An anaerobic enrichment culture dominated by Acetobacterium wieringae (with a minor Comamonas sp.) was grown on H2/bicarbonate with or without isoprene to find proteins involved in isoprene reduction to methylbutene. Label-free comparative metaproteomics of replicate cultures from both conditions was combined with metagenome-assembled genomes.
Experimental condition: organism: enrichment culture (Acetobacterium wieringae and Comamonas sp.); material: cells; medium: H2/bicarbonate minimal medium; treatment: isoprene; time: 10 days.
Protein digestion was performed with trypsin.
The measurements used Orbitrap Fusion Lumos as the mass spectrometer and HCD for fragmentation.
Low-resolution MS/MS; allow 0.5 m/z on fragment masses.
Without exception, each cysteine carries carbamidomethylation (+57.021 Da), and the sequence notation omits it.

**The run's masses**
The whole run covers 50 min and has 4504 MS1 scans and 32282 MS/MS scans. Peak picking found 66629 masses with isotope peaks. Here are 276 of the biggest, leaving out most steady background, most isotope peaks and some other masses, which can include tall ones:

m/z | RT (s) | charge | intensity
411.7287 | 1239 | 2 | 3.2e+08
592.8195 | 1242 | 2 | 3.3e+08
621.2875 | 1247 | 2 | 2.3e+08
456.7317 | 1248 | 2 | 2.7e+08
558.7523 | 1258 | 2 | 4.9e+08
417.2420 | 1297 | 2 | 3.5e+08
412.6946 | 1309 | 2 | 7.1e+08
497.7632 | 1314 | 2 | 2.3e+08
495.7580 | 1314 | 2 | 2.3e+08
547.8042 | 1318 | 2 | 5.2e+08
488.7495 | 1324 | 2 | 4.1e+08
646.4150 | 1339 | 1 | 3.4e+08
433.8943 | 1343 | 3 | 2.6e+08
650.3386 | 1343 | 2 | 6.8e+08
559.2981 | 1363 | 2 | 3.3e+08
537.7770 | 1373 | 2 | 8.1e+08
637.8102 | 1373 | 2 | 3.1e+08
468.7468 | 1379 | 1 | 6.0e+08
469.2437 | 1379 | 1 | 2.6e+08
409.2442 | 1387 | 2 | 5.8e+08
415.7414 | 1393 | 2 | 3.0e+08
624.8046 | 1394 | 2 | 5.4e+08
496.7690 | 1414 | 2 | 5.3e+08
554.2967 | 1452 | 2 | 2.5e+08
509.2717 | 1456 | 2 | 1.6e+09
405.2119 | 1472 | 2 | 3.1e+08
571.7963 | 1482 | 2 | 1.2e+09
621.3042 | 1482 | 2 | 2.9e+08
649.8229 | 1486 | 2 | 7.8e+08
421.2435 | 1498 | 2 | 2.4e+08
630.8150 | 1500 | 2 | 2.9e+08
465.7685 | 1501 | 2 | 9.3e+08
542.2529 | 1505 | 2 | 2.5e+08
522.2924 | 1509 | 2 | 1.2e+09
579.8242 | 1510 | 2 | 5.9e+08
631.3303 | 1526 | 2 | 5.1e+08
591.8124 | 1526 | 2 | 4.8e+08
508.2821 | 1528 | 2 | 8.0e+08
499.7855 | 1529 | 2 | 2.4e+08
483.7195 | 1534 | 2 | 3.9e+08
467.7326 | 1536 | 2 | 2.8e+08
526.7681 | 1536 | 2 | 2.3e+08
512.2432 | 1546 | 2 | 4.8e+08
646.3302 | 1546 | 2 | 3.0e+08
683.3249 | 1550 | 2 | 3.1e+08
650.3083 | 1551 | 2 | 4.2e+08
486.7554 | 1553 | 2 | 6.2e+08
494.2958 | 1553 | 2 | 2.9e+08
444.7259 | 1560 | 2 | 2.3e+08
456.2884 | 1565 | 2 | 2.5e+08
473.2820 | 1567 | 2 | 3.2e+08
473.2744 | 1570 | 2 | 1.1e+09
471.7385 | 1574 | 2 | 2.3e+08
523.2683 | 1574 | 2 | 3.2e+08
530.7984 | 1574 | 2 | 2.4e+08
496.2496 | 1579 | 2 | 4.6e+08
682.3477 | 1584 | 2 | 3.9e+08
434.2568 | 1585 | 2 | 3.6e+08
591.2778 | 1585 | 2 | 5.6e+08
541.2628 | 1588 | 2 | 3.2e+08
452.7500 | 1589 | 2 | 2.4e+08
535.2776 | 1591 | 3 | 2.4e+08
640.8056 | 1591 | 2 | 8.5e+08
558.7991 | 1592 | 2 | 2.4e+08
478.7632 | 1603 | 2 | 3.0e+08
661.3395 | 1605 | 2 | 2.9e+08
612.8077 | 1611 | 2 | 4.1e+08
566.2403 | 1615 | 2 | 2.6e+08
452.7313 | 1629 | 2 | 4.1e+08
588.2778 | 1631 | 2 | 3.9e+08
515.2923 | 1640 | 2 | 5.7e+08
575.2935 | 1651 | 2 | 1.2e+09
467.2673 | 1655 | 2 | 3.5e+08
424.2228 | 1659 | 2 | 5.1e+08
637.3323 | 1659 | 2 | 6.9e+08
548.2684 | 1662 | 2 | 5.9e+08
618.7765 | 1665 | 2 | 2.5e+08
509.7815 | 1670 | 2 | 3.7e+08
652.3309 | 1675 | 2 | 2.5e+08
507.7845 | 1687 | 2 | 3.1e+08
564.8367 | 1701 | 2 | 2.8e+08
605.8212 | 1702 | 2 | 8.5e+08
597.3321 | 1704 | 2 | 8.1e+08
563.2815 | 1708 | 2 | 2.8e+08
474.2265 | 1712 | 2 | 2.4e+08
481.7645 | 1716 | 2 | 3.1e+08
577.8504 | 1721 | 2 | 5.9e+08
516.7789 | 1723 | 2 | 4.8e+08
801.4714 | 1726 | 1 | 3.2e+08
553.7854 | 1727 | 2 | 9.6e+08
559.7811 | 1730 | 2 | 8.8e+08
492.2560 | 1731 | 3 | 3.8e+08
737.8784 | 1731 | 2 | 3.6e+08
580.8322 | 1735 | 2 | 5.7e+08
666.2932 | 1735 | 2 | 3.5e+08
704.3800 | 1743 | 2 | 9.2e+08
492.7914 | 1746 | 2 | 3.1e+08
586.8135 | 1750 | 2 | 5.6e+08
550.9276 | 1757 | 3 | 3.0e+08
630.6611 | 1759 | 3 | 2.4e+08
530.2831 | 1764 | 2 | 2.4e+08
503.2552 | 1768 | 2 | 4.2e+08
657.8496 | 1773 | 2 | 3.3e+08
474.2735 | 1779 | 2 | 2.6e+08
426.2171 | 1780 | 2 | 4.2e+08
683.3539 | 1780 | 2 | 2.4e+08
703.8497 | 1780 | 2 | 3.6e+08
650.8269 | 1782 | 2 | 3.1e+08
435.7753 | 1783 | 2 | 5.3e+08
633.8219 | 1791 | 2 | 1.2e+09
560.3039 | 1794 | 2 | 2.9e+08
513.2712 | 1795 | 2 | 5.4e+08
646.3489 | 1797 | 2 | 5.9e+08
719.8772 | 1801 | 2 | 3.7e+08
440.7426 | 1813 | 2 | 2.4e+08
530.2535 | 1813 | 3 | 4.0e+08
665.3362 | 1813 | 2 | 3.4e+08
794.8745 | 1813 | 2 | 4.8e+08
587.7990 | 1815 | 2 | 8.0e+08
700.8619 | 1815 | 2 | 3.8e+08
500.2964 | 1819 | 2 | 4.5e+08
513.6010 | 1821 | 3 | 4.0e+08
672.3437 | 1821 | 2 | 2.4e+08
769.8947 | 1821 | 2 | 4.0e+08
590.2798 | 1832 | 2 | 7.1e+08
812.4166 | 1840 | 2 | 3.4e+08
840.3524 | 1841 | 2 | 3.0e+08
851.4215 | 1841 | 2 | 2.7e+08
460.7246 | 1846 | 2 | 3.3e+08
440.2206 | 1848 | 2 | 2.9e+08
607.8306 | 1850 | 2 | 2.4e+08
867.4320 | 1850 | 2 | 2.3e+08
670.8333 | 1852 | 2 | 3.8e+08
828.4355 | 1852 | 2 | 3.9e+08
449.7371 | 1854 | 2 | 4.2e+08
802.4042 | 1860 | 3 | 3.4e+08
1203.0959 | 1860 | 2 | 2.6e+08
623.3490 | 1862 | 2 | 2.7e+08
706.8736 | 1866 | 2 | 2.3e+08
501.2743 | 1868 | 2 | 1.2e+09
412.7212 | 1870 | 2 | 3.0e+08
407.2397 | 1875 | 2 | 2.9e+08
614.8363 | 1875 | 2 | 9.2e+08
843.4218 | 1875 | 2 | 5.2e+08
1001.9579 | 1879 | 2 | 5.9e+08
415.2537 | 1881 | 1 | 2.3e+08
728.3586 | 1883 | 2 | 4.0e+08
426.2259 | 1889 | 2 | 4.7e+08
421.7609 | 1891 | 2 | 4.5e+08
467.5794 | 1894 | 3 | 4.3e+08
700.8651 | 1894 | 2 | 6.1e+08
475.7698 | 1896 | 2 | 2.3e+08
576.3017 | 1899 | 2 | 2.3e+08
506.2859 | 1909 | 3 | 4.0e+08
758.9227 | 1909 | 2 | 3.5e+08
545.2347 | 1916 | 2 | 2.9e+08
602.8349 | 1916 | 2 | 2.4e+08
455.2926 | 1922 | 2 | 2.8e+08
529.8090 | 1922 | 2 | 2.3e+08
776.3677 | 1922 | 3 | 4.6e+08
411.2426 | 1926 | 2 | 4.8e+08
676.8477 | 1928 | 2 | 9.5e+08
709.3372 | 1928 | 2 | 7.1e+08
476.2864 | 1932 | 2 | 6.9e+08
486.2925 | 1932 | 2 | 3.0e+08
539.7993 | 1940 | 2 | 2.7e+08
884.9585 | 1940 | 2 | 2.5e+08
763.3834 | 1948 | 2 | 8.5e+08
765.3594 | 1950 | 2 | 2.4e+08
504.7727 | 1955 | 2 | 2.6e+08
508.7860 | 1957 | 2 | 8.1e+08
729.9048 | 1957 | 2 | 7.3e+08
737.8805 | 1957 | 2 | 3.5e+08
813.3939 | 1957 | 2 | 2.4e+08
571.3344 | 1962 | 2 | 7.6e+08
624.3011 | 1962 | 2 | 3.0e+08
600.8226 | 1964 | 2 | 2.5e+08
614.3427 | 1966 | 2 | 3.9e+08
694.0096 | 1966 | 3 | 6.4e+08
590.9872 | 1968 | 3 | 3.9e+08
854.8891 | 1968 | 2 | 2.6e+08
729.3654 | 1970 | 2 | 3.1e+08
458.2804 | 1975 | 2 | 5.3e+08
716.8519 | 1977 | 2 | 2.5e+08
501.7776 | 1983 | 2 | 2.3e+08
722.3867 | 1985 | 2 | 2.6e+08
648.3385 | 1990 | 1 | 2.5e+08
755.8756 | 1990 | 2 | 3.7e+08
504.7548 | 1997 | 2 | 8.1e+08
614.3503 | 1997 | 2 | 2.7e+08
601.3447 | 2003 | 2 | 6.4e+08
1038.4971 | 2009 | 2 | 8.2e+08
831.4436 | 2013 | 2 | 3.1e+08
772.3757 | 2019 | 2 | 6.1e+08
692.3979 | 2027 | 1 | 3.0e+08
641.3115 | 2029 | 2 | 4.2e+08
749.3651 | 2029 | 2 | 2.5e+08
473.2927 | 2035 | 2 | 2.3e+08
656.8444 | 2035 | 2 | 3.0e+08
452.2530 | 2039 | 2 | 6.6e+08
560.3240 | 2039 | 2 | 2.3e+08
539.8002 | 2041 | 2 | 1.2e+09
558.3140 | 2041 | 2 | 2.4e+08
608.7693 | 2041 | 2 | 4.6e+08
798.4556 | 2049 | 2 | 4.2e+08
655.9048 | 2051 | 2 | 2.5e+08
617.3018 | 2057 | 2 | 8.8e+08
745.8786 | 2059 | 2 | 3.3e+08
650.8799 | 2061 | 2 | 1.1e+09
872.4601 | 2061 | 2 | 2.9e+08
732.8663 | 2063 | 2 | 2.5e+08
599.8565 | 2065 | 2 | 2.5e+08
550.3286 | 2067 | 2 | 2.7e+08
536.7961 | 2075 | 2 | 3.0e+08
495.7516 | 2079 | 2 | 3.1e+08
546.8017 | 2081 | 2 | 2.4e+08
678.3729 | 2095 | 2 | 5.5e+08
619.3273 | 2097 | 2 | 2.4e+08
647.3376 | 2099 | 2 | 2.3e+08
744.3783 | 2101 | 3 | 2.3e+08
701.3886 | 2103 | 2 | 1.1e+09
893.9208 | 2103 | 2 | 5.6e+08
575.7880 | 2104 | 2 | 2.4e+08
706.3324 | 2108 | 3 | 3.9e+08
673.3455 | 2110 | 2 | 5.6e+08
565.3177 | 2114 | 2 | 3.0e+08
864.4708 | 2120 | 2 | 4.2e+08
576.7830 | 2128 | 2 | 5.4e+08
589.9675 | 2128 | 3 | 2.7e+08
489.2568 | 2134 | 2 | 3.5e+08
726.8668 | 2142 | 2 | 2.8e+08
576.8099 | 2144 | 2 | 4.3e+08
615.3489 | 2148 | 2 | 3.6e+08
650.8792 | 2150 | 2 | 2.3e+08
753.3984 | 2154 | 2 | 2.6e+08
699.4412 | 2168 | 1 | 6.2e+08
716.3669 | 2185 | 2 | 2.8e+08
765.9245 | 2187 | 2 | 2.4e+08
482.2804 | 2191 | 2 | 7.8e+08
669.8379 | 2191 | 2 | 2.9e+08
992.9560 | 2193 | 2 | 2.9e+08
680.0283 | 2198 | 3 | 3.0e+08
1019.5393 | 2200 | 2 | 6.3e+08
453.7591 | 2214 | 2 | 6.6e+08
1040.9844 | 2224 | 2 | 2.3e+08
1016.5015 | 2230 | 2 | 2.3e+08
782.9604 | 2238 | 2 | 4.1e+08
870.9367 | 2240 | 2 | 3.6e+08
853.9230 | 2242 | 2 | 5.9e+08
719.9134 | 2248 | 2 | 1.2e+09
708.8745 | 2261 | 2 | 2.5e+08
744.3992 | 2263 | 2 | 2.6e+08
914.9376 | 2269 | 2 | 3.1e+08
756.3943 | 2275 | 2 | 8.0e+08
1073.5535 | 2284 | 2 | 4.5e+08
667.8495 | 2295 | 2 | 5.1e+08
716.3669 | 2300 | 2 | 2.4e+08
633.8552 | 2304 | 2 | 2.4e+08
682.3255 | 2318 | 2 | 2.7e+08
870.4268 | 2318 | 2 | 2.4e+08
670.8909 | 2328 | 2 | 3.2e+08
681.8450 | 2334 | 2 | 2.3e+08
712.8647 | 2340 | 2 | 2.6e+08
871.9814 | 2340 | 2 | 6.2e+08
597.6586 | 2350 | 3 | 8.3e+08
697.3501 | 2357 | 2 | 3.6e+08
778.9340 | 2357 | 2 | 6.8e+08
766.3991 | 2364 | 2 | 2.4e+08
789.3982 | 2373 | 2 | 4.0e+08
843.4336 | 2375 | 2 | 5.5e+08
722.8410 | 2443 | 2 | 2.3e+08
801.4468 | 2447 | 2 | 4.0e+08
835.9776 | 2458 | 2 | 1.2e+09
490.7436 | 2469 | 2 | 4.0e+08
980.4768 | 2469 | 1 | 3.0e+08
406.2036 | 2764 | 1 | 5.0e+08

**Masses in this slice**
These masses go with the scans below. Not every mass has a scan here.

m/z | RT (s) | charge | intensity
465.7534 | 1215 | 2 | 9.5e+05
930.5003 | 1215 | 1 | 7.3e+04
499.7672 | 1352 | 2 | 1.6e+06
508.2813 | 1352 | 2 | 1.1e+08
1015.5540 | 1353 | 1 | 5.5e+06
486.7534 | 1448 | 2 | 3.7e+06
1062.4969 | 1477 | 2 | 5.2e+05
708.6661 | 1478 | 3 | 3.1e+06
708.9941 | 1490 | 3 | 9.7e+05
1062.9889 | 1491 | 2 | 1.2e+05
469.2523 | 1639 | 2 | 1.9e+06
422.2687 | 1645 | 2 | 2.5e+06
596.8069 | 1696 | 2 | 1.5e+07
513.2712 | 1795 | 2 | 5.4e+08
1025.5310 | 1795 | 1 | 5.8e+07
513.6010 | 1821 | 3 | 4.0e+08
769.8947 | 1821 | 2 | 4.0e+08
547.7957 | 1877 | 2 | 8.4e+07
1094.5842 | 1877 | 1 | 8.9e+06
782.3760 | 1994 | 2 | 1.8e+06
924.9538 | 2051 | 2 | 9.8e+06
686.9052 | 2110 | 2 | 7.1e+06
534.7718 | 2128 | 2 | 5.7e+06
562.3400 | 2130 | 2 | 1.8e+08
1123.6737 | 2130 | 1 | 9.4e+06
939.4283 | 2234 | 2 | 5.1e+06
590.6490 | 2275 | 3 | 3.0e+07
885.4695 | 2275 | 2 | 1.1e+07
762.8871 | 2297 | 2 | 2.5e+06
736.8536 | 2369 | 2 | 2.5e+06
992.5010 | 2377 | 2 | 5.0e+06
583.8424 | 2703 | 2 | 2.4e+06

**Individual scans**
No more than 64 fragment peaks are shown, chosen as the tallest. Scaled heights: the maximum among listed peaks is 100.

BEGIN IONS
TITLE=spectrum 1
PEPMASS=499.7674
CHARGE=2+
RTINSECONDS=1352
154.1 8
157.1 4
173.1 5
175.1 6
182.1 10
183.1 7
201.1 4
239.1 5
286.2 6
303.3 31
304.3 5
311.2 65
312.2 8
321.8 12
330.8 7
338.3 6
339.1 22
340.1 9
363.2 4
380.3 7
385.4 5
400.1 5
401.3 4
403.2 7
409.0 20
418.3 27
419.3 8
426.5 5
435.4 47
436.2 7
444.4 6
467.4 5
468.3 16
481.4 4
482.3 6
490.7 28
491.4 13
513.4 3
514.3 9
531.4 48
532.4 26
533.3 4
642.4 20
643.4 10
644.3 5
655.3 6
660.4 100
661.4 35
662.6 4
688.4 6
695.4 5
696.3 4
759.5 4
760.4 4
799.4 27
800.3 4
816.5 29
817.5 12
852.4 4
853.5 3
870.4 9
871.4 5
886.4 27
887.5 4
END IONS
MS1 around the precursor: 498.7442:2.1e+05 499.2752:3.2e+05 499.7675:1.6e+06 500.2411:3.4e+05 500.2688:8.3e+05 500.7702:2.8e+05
Peptide call: [-17.0265]-QAGVEIDRK
Confidence in the match: very strong
Assignments:
y2 303.3
y3 418.3
y4 531.4
y5 660.4
y5++ 330.8
y6 759.5
y6++ 380.3
y7 816.5
y7++ 409.0
y8++ 444.4
b2 183.1
b4 339.1
b5 468.3
b7 696.3
b8 852.4
y2-NH3 286.2
y4-H2O 513.4
y4-NH3 514.3
y5-H2O 642.4
y5-H2O++ 321.8
y7-NH3 799.4
y8-H2O++ 435.4
a4 311.2
prec-H2O++ 490.7
y3 13C 419.3
y5 13C 661.4
y7-NH3 13C 800.3
y7 13C 817.5

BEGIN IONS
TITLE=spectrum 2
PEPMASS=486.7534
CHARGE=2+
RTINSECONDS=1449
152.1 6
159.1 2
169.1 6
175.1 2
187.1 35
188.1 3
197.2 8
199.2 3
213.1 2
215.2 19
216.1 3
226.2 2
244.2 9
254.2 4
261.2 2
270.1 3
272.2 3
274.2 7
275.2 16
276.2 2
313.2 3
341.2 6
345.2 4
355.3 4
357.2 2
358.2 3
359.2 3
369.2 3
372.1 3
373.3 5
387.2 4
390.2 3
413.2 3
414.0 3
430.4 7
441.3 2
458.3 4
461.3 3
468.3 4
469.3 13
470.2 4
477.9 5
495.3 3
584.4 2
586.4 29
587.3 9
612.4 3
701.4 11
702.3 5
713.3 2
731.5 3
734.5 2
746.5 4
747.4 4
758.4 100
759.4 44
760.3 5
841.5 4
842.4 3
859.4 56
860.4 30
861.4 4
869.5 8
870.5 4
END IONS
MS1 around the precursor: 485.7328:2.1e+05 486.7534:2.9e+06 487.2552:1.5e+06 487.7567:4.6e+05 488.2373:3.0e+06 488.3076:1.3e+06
Peptide call: LTGDVPDGAK
Confidence in the match: very strong
Assignments:
y3 275.2
y4 390.2
y6 586.4
y7 701.4
y8 758.4
y9 859.4
b2 215.2
b3 272.2
b4 387.2
y4-NH3 373.3
y5-H2O 469.3
y9-H2O 841.5
b2-H2O 197.2
b3-H2O 254.2
b4-H2O 369.2
b5-H2O 468.3
a2 187.1
a3 244.2
a4 359.2
a5 458.3
y6 13C 587.3
y7 13C 702.3
y8 13C 759.4
y9 13C 860.4

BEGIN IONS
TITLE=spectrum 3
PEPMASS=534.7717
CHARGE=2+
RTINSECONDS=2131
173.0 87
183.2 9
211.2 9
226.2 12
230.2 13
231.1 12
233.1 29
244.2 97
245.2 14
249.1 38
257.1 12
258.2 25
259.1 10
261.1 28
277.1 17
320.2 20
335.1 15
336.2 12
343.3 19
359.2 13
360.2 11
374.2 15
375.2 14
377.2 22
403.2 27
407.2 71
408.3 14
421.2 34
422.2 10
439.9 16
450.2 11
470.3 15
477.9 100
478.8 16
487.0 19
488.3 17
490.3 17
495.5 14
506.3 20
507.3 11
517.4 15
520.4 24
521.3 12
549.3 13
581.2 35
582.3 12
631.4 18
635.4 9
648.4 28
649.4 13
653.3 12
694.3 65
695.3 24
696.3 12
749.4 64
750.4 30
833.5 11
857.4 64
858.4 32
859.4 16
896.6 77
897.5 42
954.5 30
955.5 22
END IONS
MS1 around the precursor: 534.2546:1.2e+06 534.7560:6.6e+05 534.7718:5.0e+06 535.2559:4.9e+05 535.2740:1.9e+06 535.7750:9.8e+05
Peptide call: [+43.0058]-EFTQIYPK
Confidence in the match: strong
Assignments:
y2 244.2
y3 407.2
y4 520.4
y5 648.4
y6 749.4
y7 896.6
b1 173.0
b2 320.2
b3 421.2
b4 549.3
y2-H2O 226.2
y5-NH3 631.4
b3-H2O 403.2
y3 13C 408.3
b3 13C 422.2
y5 13C 649.4
y6 13C 750.4
y7 13C 897.5

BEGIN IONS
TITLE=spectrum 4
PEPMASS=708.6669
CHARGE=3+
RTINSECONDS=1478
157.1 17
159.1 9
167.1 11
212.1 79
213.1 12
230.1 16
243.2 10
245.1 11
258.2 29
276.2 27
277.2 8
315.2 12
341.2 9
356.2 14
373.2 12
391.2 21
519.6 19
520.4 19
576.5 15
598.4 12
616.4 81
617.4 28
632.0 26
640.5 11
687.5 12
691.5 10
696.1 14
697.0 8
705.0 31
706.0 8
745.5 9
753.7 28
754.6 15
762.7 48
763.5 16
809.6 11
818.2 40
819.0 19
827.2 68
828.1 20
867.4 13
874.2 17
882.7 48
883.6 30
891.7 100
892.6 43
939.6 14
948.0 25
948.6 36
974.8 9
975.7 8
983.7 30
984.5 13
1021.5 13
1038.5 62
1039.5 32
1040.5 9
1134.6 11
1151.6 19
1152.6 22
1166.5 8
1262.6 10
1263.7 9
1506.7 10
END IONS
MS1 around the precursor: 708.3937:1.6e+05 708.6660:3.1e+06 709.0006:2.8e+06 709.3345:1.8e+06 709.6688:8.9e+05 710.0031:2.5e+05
Peptide call: GTALEEDEQLGNNHPKDEK
Confidence in the match: very strong
Assignments:
y2 276.2
y3 391.2
y5 616.4
y9 1038.5
y10 1151.6
y10++ 576.5
y11++ 640.5
y12++ 705.0
y13++ 762.7
y14++ 827.2
y15++ 891.7
y16++ 948.0
y17++ 983.7
b2 159.1
b3 230.1
y2-H2O 258.2
y3-H2O 373.2
y5-H2O 598.4
y9-NH3 1021.5
y10-NH3 1134.6
y12-H2O++ 696.1
y13-NH3 1506.7
b3-H2O 212.1
y7 or b16++ 867.4
y5 13C 617.4
y9 13C 1039.5

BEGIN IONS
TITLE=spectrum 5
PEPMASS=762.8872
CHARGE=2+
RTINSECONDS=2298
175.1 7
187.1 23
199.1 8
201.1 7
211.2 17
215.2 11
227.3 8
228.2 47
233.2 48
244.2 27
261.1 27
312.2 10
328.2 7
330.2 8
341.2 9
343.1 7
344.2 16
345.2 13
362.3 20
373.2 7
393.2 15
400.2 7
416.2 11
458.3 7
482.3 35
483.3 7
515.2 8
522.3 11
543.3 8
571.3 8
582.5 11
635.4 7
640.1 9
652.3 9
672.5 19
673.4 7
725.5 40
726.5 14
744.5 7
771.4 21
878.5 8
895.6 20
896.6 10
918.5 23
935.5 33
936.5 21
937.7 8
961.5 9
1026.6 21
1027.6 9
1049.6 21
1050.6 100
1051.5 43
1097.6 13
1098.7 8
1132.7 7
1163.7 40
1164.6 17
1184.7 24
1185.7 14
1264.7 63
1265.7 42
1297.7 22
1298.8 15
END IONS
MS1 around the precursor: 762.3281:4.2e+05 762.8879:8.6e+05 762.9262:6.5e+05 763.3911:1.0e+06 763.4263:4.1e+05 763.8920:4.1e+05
Peptide call: FITLN[+0.9840]GDQLEAFR
Confidence in the match: strong
Assignments:
y1 175.1
y3 393.2
y4 522.3
y5 635.4
y7 878.5
y8 935.5
y9 1050.6
y10 1163.7
y10++ 582.5
y11 1264.7
b2 261.1
b3 362.3
b10 1132.7
y6-H2O++ 373.2
y8-NH3 918.5
b2-NH3 244.2
b3-H2O 344.2
b4-NH3 458.3
b7-H2O 744.5
a2 233.2
y8 13C 936.5
y9 13C 1051.5
y10 13C 1164.6
y11 13C 1265.7

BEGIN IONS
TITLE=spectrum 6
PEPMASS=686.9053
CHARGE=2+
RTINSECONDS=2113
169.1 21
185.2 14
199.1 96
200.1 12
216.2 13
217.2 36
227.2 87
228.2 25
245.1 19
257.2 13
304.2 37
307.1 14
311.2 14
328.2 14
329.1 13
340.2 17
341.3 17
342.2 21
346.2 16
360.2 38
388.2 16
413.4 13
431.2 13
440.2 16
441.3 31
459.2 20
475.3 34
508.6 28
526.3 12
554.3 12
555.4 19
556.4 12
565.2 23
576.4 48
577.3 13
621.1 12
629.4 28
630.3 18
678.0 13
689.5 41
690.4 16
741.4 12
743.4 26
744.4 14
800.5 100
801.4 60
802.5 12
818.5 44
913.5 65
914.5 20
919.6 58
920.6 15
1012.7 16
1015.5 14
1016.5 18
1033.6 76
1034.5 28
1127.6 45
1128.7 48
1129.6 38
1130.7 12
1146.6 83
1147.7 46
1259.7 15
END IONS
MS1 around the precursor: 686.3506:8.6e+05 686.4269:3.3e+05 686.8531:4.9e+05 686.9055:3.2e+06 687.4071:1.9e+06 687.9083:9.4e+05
Peptide call: LLLNTEITSIQK
Confidence in the match: very strong
Assignments:
y3 388.2
y4 475.3
y5 576.4
y6 689.5
y7 818.5
y8 919.6
y9 1033.6
y10 1146.6
y11 1259.7
b2 227.2
b3 340.2
b5 555.4
y2-H2O 257.2
y9-NH3 1016.5
a2 199.1
prec-H2O++ 678.0
y5 13C 577.3
y6 13C 690.4
y8 13C 920.6
y9 13C 1034.5
y10 13C 1147.7

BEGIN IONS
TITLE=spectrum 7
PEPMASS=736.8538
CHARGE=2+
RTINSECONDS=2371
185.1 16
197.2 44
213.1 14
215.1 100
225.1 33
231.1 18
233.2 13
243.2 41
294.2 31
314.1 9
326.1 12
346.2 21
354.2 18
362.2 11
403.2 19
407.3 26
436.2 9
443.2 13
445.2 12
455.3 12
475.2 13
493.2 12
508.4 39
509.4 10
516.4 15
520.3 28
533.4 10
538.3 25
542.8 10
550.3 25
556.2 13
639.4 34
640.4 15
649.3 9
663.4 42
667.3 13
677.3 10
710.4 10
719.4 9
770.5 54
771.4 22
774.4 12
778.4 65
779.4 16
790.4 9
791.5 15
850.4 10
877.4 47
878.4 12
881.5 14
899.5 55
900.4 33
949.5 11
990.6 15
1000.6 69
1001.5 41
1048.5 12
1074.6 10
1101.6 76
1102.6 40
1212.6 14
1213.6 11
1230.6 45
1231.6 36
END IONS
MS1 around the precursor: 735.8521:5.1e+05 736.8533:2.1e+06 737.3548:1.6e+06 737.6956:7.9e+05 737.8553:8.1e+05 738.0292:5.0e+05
Peptide call: ELETTEMMTLFK
Confidence in the match: very strong
Assignments:
y2 294.2
y3 407.3
y4 508.4
y5 639.4
y6 770.5
y7 899.5
y8 1000.6
y9 1101.6
y10 1230.6
b2 243.2
y7-H2O 881.5
y10-H2O 1212.6
b2-H2O 225.1
b3-H2O 354.2
b4-H2O 455.3
b5-H2O 556.2
b9-H2O 1048.5
a2 215.1
a4 445.2
y4 13C 509.4
y5 13C 640.4
y6 13C 771.4
y7 13C 900.4
y8 13C 1001.5
y9 13C 1102.6
y10 13C 1231.6

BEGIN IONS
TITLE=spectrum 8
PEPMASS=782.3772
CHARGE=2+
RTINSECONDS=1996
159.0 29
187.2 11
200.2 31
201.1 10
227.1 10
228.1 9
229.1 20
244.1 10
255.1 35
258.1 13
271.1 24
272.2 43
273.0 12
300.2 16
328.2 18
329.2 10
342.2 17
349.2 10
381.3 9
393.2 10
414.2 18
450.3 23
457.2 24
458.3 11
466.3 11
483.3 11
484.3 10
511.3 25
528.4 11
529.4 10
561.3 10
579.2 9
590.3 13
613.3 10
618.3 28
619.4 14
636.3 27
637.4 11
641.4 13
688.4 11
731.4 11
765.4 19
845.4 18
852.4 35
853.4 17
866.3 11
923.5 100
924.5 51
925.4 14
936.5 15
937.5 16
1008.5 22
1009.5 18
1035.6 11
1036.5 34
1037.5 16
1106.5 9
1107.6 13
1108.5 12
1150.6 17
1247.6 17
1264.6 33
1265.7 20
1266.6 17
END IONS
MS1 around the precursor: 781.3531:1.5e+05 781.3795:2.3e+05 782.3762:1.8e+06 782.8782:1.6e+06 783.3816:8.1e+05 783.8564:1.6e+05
Peptide call: WLNNIASEGETMAK
Confidence in the match: very strong
Assignments:
y3 349.2
y4 450.3
y5 579.2
y6 636.3
y7 765.4
y8 852.4
y9 923.5
y10 1036.5
y11 1150.6
y12 1264.6
b2 300.2
b3 414.2
b4 528.4
b5 641.4
y2-H2O 200.2
y5-H2O 561.3
y6-H2O 618.3
y12-NH3 1247.6
b4-NH3 511.3
a2 272.2
a5 613.3
y6-H2O 13C 619.4
y6 13C 637.4
y8 13C 853.4
y9 13C 924.5
y10 13C 1037.5
y12 13C 1265.7

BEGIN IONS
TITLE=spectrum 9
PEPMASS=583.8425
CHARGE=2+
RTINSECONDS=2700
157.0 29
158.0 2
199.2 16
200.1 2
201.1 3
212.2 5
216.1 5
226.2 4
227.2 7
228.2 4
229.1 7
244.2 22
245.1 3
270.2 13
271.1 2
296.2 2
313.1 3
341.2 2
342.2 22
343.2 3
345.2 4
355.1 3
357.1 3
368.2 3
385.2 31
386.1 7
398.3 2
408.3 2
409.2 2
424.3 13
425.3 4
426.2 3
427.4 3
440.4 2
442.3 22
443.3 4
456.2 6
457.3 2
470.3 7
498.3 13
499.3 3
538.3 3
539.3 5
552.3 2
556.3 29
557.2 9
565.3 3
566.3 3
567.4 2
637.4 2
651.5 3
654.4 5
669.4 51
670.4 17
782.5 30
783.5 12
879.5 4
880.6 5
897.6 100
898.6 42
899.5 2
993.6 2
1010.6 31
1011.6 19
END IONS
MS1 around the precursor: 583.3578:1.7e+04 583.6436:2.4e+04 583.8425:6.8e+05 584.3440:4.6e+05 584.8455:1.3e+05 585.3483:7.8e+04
Peptide call: [+43.0058]-LIDILNPTPK
Confidence in the match: strong
Assignments:
y2 244.2
y3 345.2
y4 442.3
y5 556.3
y6 669.4
y7 782.5
y8 897.6
y9 1010.6
b1 157.0
b2 270.2
b3 385.2
b4 498.3
y2-H2O 226.2
y2-NH3 227.2
y4-H2O 424.3
y5-H2O 538.3
y5-NH3 539.3
y6-H2O 651.5
y8-H2O 879.5
y9-NH3 993.6
a3 357.1
a4 470.3
b3 13C 386.1
y4 13C 443.3
b4 13C 499.3
y5 13C 557.2
y6 13C 670.4
y7 13C 783.5
y8 13C 898.6
y9 13C 1011.6

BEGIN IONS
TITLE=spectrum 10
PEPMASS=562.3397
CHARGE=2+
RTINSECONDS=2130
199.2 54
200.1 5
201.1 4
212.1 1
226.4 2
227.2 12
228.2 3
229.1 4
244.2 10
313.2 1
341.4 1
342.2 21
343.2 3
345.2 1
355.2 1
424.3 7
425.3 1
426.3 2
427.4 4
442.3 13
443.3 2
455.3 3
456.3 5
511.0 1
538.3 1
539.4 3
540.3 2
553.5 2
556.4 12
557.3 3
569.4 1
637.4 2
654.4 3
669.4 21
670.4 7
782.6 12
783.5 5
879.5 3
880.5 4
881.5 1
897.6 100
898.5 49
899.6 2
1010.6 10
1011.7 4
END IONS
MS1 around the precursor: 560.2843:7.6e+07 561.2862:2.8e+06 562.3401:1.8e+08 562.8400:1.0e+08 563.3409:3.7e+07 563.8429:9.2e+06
Against scan 9, the neutral mass is about 43.01 Da lighter. Recurring here: that scan's y2, y3, y4, y5, y6, y7, y8 and y9. Moved by the same mass: that scan's b2 to 227.2, b3 to 342.2, b4 to 455.3.
Peptide call: LIDILNPTPK
Confidence in the match: very strong
Assignments:
y2 244.2
y3 345.2
y4 442.3
y5 556.4
y6 669.4
y7 782.6
y8 897.6
y9 1010.6
b2 227.2
b3 342.2
b4 455.3
y4-H2O 424.3
y5-NH3 539.4
y8-H2O 879.5
a2 199.2
a4 427.4
a6 654.4
y4 13C 443.3
y5 13C 557.3
y6 13C 670.4
y7 13C 783.5
y8 13C 898.5
y9 13C 1011.7

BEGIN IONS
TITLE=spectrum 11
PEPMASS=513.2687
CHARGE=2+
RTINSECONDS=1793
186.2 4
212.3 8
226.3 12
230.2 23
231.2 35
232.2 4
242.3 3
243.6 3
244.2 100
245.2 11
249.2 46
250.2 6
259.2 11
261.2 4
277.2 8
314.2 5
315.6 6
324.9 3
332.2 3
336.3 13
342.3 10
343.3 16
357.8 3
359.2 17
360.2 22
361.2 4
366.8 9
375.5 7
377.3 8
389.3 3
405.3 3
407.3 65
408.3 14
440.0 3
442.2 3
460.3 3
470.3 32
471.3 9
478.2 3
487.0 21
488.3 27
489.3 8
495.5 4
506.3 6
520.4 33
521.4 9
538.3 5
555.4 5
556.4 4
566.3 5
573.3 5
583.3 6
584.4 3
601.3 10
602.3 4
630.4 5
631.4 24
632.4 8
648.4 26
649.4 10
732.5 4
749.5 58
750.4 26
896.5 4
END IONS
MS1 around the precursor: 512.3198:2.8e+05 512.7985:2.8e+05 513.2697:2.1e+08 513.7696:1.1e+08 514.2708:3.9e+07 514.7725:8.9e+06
Compared with scan 3, the neutral mass is about 43.01 Da lighter. Shared peaks include that scan's y2, y3, y4, y5, y6 and y7. Shifted by that mass: scan 3's b2 to 277.2, b4 to 506.3.
Peptide call: EFTQIYPK
Confidence in the match: very strong
Assignments:
y2 244.2
y3 407.3
y4 520.4
y5 648.4
y6 749.5
y7 896.5
b2 277.2
b4 506.3
y2-H2O 226.3
y3-H2O 389.3
y5-H2O 630.4
y5-NH3 631.4
y6-NH3 732.5
b2-H2O 259.2
b3-H2O 360.2
b4-H2O 488.3
b5-H2O 601.3
a2 249.2
a4 478.2
y3 13C 408.3
y4 13C 521.4
y5-NH3 13C 632.4
y5 13C 649.4
y6 13C 750.4

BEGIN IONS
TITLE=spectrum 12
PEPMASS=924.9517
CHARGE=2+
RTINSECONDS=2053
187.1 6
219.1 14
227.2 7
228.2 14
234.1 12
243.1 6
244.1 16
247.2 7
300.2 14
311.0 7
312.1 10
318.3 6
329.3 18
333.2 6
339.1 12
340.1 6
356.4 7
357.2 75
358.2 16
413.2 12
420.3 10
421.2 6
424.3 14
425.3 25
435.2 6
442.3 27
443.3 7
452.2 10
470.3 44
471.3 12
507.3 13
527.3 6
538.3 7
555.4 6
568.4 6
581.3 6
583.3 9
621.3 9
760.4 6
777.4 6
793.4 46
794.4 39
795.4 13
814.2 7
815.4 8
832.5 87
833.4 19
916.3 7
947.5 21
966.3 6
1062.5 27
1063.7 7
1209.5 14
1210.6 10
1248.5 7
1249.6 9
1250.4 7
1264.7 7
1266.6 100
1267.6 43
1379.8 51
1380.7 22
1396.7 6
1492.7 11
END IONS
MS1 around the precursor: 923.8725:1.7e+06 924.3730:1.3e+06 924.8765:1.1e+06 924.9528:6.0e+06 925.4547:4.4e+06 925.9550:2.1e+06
Peptide call: LGGEIIGFDDPNNSSVSK
Confidence in the match: very strong
Assignments:
y2 234.1
y3 333.2
y4 420.3
y5 507.3
y6 621.3
y8 832.5
y9 947.5
y10 1062.5
y11 1209.5
y12 1266.6
y13 1379.8
y14 1492.7
b3 228.2
b4 357.2
b5 470.3
b6 583.3
y8-NH3 815.4
y12-H2O 1248.5
y12-NH3 1249.6
b4-H2O 339.1
b5-H2O 452.2
a4 329.3
a5 442.3
a6 555.4
b4 13C 358.2
b5 13C 471.3
y8 13C 833.4
y10 13C 1063.7
y12-NH3 13C 1250.4
y12 13C 1267.6
y13 13C 1380.7

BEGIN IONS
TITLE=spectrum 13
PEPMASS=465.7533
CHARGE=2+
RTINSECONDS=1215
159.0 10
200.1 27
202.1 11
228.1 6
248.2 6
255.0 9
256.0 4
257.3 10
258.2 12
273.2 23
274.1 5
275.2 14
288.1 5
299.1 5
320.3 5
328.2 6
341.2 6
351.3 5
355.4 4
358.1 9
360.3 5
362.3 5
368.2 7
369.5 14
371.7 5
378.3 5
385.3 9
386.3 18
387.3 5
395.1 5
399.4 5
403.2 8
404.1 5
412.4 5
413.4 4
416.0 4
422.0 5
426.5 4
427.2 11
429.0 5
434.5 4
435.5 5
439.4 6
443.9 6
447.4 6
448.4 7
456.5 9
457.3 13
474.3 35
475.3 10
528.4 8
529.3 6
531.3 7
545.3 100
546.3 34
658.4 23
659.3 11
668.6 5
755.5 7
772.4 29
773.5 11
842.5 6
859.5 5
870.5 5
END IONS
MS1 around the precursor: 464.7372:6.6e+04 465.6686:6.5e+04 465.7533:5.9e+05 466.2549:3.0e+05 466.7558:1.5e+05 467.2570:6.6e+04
Peptide call: ASNIAAQQK
Confidence in the match: very strong
Assignments:
y2 275.2
y3 403.2
y4 474.3
y5 545.3
y6 658.4
y7 772.4
y8 859.5
b2 159.0
b3 273.2
b4 386.3
y2-H2O 257.3
y2-NH3 258.2
y3-H2O 385.3
y7-NH3 755.5
y8-NH3 842.5
b4-H2O 368.2
b5-H2O 439.4
b4 13C 387.3
y4 13C 475.3
y5 13C 546.3
y6 13C 659.3
y7 13C 773.5

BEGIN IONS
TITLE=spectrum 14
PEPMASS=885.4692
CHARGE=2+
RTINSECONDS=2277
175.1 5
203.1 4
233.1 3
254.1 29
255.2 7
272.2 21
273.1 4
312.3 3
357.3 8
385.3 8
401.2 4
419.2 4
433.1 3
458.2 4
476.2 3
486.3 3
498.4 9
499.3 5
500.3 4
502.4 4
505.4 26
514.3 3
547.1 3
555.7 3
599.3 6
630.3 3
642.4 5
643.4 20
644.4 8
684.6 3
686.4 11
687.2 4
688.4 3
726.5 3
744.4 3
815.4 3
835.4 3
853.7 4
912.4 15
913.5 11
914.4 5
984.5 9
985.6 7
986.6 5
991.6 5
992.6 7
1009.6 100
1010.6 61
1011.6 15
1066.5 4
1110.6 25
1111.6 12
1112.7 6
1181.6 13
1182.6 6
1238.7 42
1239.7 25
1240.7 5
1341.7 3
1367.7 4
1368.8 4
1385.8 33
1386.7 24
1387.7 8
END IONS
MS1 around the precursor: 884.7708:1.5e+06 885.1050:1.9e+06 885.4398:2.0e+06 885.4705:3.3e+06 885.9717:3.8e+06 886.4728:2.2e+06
Peptide call: ASLIFGATPPGDFLAHR
Confidence in the match: very strong
Assignments:
y1 175.1
y2 312.3
y5 643.4
y7 815.4
y8 912.4
y9 1009.6
y9++ 505.4
y10 1110.6
y11 1181.6
y12 1238.7
y13 1385.8
b3 272.2
b4 385.3
y9-H2O 991.6
y9-NH3 992.6
y13-H2O 1367.7
b3-H2O 254.1
b5-H2O 514.3
b7-H2O 642.4
a4 357.3
a11 984.5
y5 13C 644.4
y8 13C 913.5
y9 13C 1010.6
y10 13C 1111.6
y11 13C 1182.6
y12 13C 1239.7
y13-H2O 13C 1368.8
y13 13C 1386.7

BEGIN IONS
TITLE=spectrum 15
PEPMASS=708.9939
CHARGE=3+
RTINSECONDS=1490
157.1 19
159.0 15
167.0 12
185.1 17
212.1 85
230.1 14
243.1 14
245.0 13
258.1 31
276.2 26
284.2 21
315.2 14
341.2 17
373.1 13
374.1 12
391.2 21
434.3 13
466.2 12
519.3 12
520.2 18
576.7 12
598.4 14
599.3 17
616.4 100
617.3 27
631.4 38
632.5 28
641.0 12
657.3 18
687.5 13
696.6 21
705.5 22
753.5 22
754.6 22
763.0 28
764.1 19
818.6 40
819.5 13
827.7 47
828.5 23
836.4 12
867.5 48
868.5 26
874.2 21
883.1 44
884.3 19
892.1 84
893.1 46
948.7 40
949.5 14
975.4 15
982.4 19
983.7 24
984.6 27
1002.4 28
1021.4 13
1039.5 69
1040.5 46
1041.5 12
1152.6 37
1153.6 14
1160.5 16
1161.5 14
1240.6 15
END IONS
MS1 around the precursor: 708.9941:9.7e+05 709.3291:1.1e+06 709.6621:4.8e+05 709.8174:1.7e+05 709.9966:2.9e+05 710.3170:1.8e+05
Compared with scan 4, this peptide measures about 0.98 Da heavier. Shared peaks include scan 4's b3, y2, y3, y5, y10++, y12++, y13++ and y15++.
Peptide call: GTALEEDEQLGN[+0.9840]NHPKDEK
Confidence in the match: strong
Lower-ranked matches: GTALEEDEQLGNN[+0.9840]HPKDEK (very weak)
Assignments, taking the likeliest candidate:
y2 276.2
y3 391.2
y4 519.3
y5 616.4
y6 753.5
y7 867.5
y7++ 434.3
y8 982.4
y9 1039.5
y9++ 520.2
y10 1152.6
y10++ 576.7
y11++ 641.0
y12++ 705.5
y13++ 763.0
y14++ 827.7
y15++ 892.1
y16++ 948.7
b2 159.0
b3 230.1
y5-H2O 598.4
y14-H2O++ 818.6
y15-H2O++ 883.1
b3-H2O 212.1
b12-H2O 1240.6
y5 13C 617.3
y7 13C 868.5
y9 13C 1040.5
y10 13C 1153.6

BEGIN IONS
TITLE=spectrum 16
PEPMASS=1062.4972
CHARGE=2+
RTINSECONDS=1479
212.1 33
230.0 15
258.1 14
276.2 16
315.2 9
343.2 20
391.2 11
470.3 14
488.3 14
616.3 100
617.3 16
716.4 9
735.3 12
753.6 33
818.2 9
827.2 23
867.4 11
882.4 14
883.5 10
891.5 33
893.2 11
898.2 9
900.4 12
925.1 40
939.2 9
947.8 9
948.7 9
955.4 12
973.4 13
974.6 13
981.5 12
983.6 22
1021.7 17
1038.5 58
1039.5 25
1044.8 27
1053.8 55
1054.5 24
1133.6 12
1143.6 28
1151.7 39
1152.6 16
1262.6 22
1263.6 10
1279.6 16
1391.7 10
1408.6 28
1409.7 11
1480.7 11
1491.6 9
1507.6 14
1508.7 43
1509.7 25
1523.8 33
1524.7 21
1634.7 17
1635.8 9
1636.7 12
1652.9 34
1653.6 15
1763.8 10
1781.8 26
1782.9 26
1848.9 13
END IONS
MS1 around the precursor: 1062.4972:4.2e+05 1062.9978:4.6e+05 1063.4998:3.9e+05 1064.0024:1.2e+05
Same neutral mass as scan 4, in a different charge state and at about the same time. Shared peaks include that scan's b3, y2, y3, y5, y9, y10, y15++ and y17++.
Peptide call: GTALEEDEQLGNNHPKDEK
Confidence in the match: very strong
Assignments:
y2 276.2
y3 391.2
y5 616.3
y6 753.6
y7 867.4
y8 981.5
y9 1038.5
y10 1151.7
y11 1279.6
y12 1408.6
y13 1523.8
y14 1652.9
y15 1781.8
y15++ 891.5
y17++ 983.6
b3 230.0
b4 343.2
b7 716.4
b9 973.4
b11 1143.6
b14 1508.7
b17 1848.9
b17++ 925.1
y2-H2O 258.1
y10-H2O 1133.6
y11-NH3 1262.6
y12-NH3 1391.7
y14-H2O 1634.7
y15-H2O 1763.8
y16-H2O++ 939.2
b3-H2O 212.1
b9-H2O 955.4
b14-NH3 1491.6
a4 315.2
a14 1480.7
prec-H2O++ 1053.8
y5 13C 617.3
y9 13C 1039.5
y10 13C 1152.6
y11-NH3 13C 1263.6
y12 13C 1409.7
b14 13C 1509.7
y13 13C 1524.7
y15 13C 1782.9

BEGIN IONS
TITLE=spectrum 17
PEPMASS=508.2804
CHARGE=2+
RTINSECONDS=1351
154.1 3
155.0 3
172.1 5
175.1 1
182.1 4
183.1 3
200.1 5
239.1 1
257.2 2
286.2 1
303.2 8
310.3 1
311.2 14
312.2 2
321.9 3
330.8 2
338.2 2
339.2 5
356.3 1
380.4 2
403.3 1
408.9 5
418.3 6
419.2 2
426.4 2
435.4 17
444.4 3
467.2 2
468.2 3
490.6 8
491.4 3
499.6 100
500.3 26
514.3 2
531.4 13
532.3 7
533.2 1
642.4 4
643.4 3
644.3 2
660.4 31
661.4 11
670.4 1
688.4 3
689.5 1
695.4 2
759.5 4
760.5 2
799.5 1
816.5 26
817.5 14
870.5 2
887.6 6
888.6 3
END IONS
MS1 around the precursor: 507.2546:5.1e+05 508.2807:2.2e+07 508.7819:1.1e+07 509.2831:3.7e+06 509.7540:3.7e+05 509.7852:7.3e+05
Against scan 1, the neutral mass is about 17.03 Da heavier. Recurring here: that scan's y2, y3, y4, y5, y6, y7, y7++ and y8++. Shifted by that mass: scan 1's b2 to 200.1, b4 to 356.3.
Peptide call: QAGVEIDRK
Confidence in the match: very strong
Assignments:
y2 303.2
y3 418.3
y4 531.4
y5 660.4
y6 759.5
y7 816.5
y7++ 408.9
y8 887.6
y8++ 444.4
b2 200.1
b3 257.2
b4 356.3
y4-NH3 514.3
y5-H2O 642.4
b2-H2O 182.1
b4-H2O 338.2
b4-NH3 339.2
b5-NH3 468.2
a2 172.1
b8++ or y8-H2O++ 435.4
prec-H2O++ 499.6
y3 13C 419.2
y5 13C 661.4
y6 13C 760.5
y7 13C 817.5
y8 13C 888.6

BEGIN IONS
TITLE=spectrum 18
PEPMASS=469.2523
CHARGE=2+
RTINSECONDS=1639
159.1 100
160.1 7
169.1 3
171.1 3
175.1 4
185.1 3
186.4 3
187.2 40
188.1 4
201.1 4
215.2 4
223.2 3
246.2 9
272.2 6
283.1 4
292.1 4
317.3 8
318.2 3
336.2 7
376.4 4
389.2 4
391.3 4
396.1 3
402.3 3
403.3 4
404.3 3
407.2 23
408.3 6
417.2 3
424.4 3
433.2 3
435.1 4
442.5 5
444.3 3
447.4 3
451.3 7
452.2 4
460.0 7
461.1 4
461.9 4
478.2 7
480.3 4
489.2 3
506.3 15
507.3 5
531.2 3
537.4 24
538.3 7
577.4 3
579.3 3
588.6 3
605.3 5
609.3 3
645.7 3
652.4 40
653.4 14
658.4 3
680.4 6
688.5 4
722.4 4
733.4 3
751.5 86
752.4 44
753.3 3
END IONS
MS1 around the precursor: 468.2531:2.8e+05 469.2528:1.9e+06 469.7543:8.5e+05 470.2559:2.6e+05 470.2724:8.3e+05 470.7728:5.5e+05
Peptide call: SVVDGYAVK
Confidence in the match: very strong
Assignments:
y2 246.2
y3 317.3
y4 480.3
y5 537.4
y6 652.4
y7 751.5
b2 187.2
y7-H2O 733.4
b2-H2O 169.1
a2 159.1
y5 13C 538.3
y6 13C 653.4
y7 13C 752.4

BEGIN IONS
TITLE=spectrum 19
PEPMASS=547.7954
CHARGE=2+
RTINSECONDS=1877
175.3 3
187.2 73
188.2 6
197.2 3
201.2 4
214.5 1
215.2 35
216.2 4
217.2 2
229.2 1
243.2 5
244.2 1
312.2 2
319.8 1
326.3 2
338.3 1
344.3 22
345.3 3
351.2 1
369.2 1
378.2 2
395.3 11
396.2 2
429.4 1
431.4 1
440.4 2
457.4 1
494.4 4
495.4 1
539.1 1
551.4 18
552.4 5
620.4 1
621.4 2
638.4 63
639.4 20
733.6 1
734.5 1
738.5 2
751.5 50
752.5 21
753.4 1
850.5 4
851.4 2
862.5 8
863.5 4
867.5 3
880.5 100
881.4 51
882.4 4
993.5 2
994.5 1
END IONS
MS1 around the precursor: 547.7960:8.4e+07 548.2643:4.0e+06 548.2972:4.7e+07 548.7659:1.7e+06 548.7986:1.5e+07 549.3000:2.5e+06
Peptide call: TLEISGVGYR
Confidence in the match: very strong
Assignments:
y1 175.3
y2 338.3
y3 395.3
y4 494.4
y5 551.4
y6 638.4
y7 751.5
y8 880.5
b2 215.2
b3 344.3
y3-NH3 378.2
y8-H2O 862.5
b2-H2O 197.2
a2 187.2
y3 13C 396.2
y4 13C 495.4
y5 13C 552.4
y6 13C 639.4
y7 13C 752.5
y8 13C 881.4

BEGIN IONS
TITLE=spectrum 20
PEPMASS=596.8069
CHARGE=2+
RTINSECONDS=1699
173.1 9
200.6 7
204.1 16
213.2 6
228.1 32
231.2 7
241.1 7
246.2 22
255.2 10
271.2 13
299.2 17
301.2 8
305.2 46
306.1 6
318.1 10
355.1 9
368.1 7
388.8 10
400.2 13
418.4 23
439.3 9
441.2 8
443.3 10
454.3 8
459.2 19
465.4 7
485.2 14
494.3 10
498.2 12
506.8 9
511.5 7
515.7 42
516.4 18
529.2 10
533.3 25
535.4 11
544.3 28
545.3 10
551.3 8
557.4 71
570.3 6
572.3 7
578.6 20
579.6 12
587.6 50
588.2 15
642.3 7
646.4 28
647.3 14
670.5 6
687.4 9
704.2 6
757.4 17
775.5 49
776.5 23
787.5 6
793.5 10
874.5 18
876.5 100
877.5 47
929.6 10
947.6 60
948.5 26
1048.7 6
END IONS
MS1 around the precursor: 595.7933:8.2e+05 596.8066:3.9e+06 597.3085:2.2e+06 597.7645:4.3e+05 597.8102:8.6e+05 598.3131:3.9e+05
Peptide call: SGTATEIDITGK
Confidence in the match: very strong
Assignments:
y2 204.1
y3 305.2
y5 533.3
y6 646.4
y7 775.5
y8 876.5
y9 947.6
y10 1048.7
b3 246.2
y9-H2O 929.6
y9-H2O++ 465.4
b3-H2O 228.1
b4-H2O 299.2
b5-H2O 400.2
b6-H2O 529.2
b7-H2O 642.3
b8-H2O 757.4
y4 or b5 418.4
prec-H2O++ 587.6
y6 13C 647.3
y7 13C 776.5
y8 13C 877.5
y9 13C 948.5

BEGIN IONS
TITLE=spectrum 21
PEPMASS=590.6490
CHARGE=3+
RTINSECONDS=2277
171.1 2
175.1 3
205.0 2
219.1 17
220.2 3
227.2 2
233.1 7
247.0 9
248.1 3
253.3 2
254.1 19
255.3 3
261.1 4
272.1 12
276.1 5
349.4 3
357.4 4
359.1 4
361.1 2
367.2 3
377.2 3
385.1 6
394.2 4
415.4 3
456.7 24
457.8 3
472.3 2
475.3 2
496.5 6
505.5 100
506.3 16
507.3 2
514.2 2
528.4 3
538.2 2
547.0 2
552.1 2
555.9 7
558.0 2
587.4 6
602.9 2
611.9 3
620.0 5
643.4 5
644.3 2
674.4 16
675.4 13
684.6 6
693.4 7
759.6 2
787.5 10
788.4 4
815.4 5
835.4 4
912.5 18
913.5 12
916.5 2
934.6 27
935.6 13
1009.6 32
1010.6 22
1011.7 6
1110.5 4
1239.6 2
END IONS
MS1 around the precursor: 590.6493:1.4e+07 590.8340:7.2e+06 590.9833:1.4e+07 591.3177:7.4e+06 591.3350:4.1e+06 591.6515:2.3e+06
The same neutral mass as scan 14, in a different charge state and at about the same time. Shared peaks include scan 14's b3, y1, y5, y7, y8, y9, y9++ and y10.
Peptide call: ASLIFGATPPGDFLAHR
Confidence in the match: very strong
Assignments:
y1 175.1
y5 643.4
y7 815.4
y8 912.5
y9 1009.6
y9++ 505.5
y10 1110.5
y12++ 620.0
y13++ 693.4
b3 272.1
b3-H2O 254.1
y8++ or y13-H2O+++ 456.7
y5 13C 644.3
y8 13C 913.5
y9 13C 1010.6

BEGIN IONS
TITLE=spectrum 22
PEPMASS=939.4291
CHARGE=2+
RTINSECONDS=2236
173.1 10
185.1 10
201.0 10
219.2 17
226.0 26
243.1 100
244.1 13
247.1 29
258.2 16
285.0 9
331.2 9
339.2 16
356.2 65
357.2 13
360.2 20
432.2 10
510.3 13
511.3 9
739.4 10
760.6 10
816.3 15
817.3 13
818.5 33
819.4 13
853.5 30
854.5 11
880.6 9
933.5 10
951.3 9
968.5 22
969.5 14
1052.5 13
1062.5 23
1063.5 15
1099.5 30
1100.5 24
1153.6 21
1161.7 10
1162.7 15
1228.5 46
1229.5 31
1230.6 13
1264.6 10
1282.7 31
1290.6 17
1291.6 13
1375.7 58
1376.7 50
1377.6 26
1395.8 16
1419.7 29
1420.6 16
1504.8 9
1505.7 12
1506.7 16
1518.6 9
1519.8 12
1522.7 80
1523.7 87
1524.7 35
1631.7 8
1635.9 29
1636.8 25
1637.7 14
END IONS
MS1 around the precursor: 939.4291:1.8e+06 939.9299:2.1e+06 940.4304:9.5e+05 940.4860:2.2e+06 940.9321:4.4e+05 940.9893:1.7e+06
Peptide call: NQIFFEMDNTQFTSR
Confidence in the match: very strong
Assignments:
y4 510.3
y6 739.4
y7 853.5
y8 968.5
y9 1099.5
y10 1228.5
y11 1375.7
y12 1522.7
y13 1635.9
y13++ 818.5
b2 243.1
b3 356.2
y12-NH3 1505.7
b2-NH3 226.0
b3-NH3 339.2
b3 13C 357.2
y7 13C 854.5
y8 13C 969.5
y9 13C 1100.5
y10 13C 1229.5
y11 13C 1376.7
y12 13C 1523.7
y13 13C 1636.8

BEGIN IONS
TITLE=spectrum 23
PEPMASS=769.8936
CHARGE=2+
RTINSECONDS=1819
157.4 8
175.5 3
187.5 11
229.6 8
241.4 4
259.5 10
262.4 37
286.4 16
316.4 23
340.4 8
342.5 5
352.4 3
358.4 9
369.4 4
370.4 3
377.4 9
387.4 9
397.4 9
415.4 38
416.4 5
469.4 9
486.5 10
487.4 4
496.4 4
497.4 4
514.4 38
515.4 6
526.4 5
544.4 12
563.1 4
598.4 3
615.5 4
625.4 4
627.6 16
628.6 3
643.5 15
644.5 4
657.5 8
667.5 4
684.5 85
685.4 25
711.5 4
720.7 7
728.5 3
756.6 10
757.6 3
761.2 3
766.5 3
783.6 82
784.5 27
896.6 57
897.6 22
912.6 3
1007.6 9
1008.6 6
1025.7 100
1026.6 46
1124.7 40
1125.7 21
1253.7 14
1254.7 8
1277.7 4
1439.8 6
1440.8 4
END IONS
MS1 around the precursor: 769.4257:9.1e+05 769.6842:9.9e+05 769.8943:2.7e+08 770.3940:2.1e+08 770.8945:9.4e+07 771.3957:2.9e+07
Peptide call: VGEEVEIVGIHDSR
Confidence in the match: very strong
Assignments:
y2 262.4
y3 377.4
y5 627.6
y6 684.5
y7 783.6
y8 896.6
y9 1025.7
y10 1124.7
y10++ 563.1
y11 1253.7
y13 1439.8
y13++ 720.7
b3 286.4
b4 415.4
b6 643.5
b7 756.6
b9 912.6
b12 1277.7
y6-NH3 667.5
y7-NH3 766.5
y13-H2O++ 711.5
b4-H2O 397.4
b6-H2O 625.4
a4 387.4
a5 486.5
a6 615.5
a7 728.5
y4 or b5 514.4
b10-H2O or y9-H2O 1007.6
prec-H2O++ 761.2
b4 13C 416.4
y5 13C 628.6
b6 13C 644.5
y6 13C 685.4
b7 13C 757.6
y7 13C 784.5
y8 13C 897.6
y9 13C 1026.6
y10 13C 1125.7
y11 13C 1254.7
y13 13C 1440.8

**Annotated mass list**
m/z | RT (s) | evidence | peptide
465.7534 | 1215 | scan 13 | ASNIAAQQK
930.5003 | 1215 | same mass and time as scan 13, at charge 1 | ASNIAAQQK
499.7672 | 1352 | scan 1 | [-17.0265]-QAGVEIDRK
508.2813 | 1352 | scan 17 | QAGVEIDRK
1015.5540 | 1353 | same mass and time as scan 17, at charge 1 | QAGVEIDRK
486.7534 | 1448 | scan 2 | LTGDVPDGAK
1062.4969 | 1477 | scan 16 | GTALEEDEQLGNNHPKDEK
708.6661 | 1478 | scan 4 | GTALEEDEQLGNNHPKDEK
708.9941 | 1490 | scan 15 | GTALEEDEQLGN[+0.9840]NHPKDEK (site uncertain)
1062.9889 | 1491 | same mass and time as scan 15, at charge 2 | GTALEEDEQLGN[+0.9840]NHPKDEK (site uncertain)
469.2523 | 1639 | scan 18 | SVVDGYAVK
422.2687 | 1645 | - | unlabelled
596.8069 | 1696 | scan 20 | SGTATEIDITGK
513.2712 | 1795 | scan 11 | EFTQIYPK
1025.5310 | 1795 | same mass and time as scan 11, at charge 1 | EFTQIYPK
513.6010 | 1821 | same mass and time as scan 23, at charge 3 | VGEEVEIVGIHDSR
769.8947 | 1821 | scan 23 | VGEEVEIVGIHDSR
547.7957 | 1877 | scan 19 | TLEISGVGYR
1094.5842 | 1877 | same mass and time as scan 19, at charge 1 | TLEISGVGYR
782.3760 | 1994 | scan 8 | WLNNIASEGETMAK
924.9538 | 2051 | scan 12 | LGGEIIGFDDPNNSSVSK
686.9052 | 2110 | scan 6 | LLLNTEITSIQK
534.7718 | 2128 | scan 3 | [+43.0058]-EFTQIYPK
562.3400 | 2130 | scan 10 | LIDILNPTPK
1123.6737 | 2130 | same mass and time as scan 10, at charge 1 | LIDILNPTPK
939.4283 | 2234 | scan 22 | NQIFFEMDNTQFTSR
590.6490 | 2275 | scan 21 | ASLIFGATPPGDFLAHR
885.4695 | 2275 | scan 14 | ASLIFGATPPGDFLAHR
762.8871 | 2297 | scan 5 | FITLN[+0.9840]GDQLEAFR
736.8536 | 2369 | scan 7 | ELETTEMMTLFK
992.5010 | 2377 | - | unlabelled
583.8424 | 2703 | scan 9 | [+43.0058]-LIDILNPTPK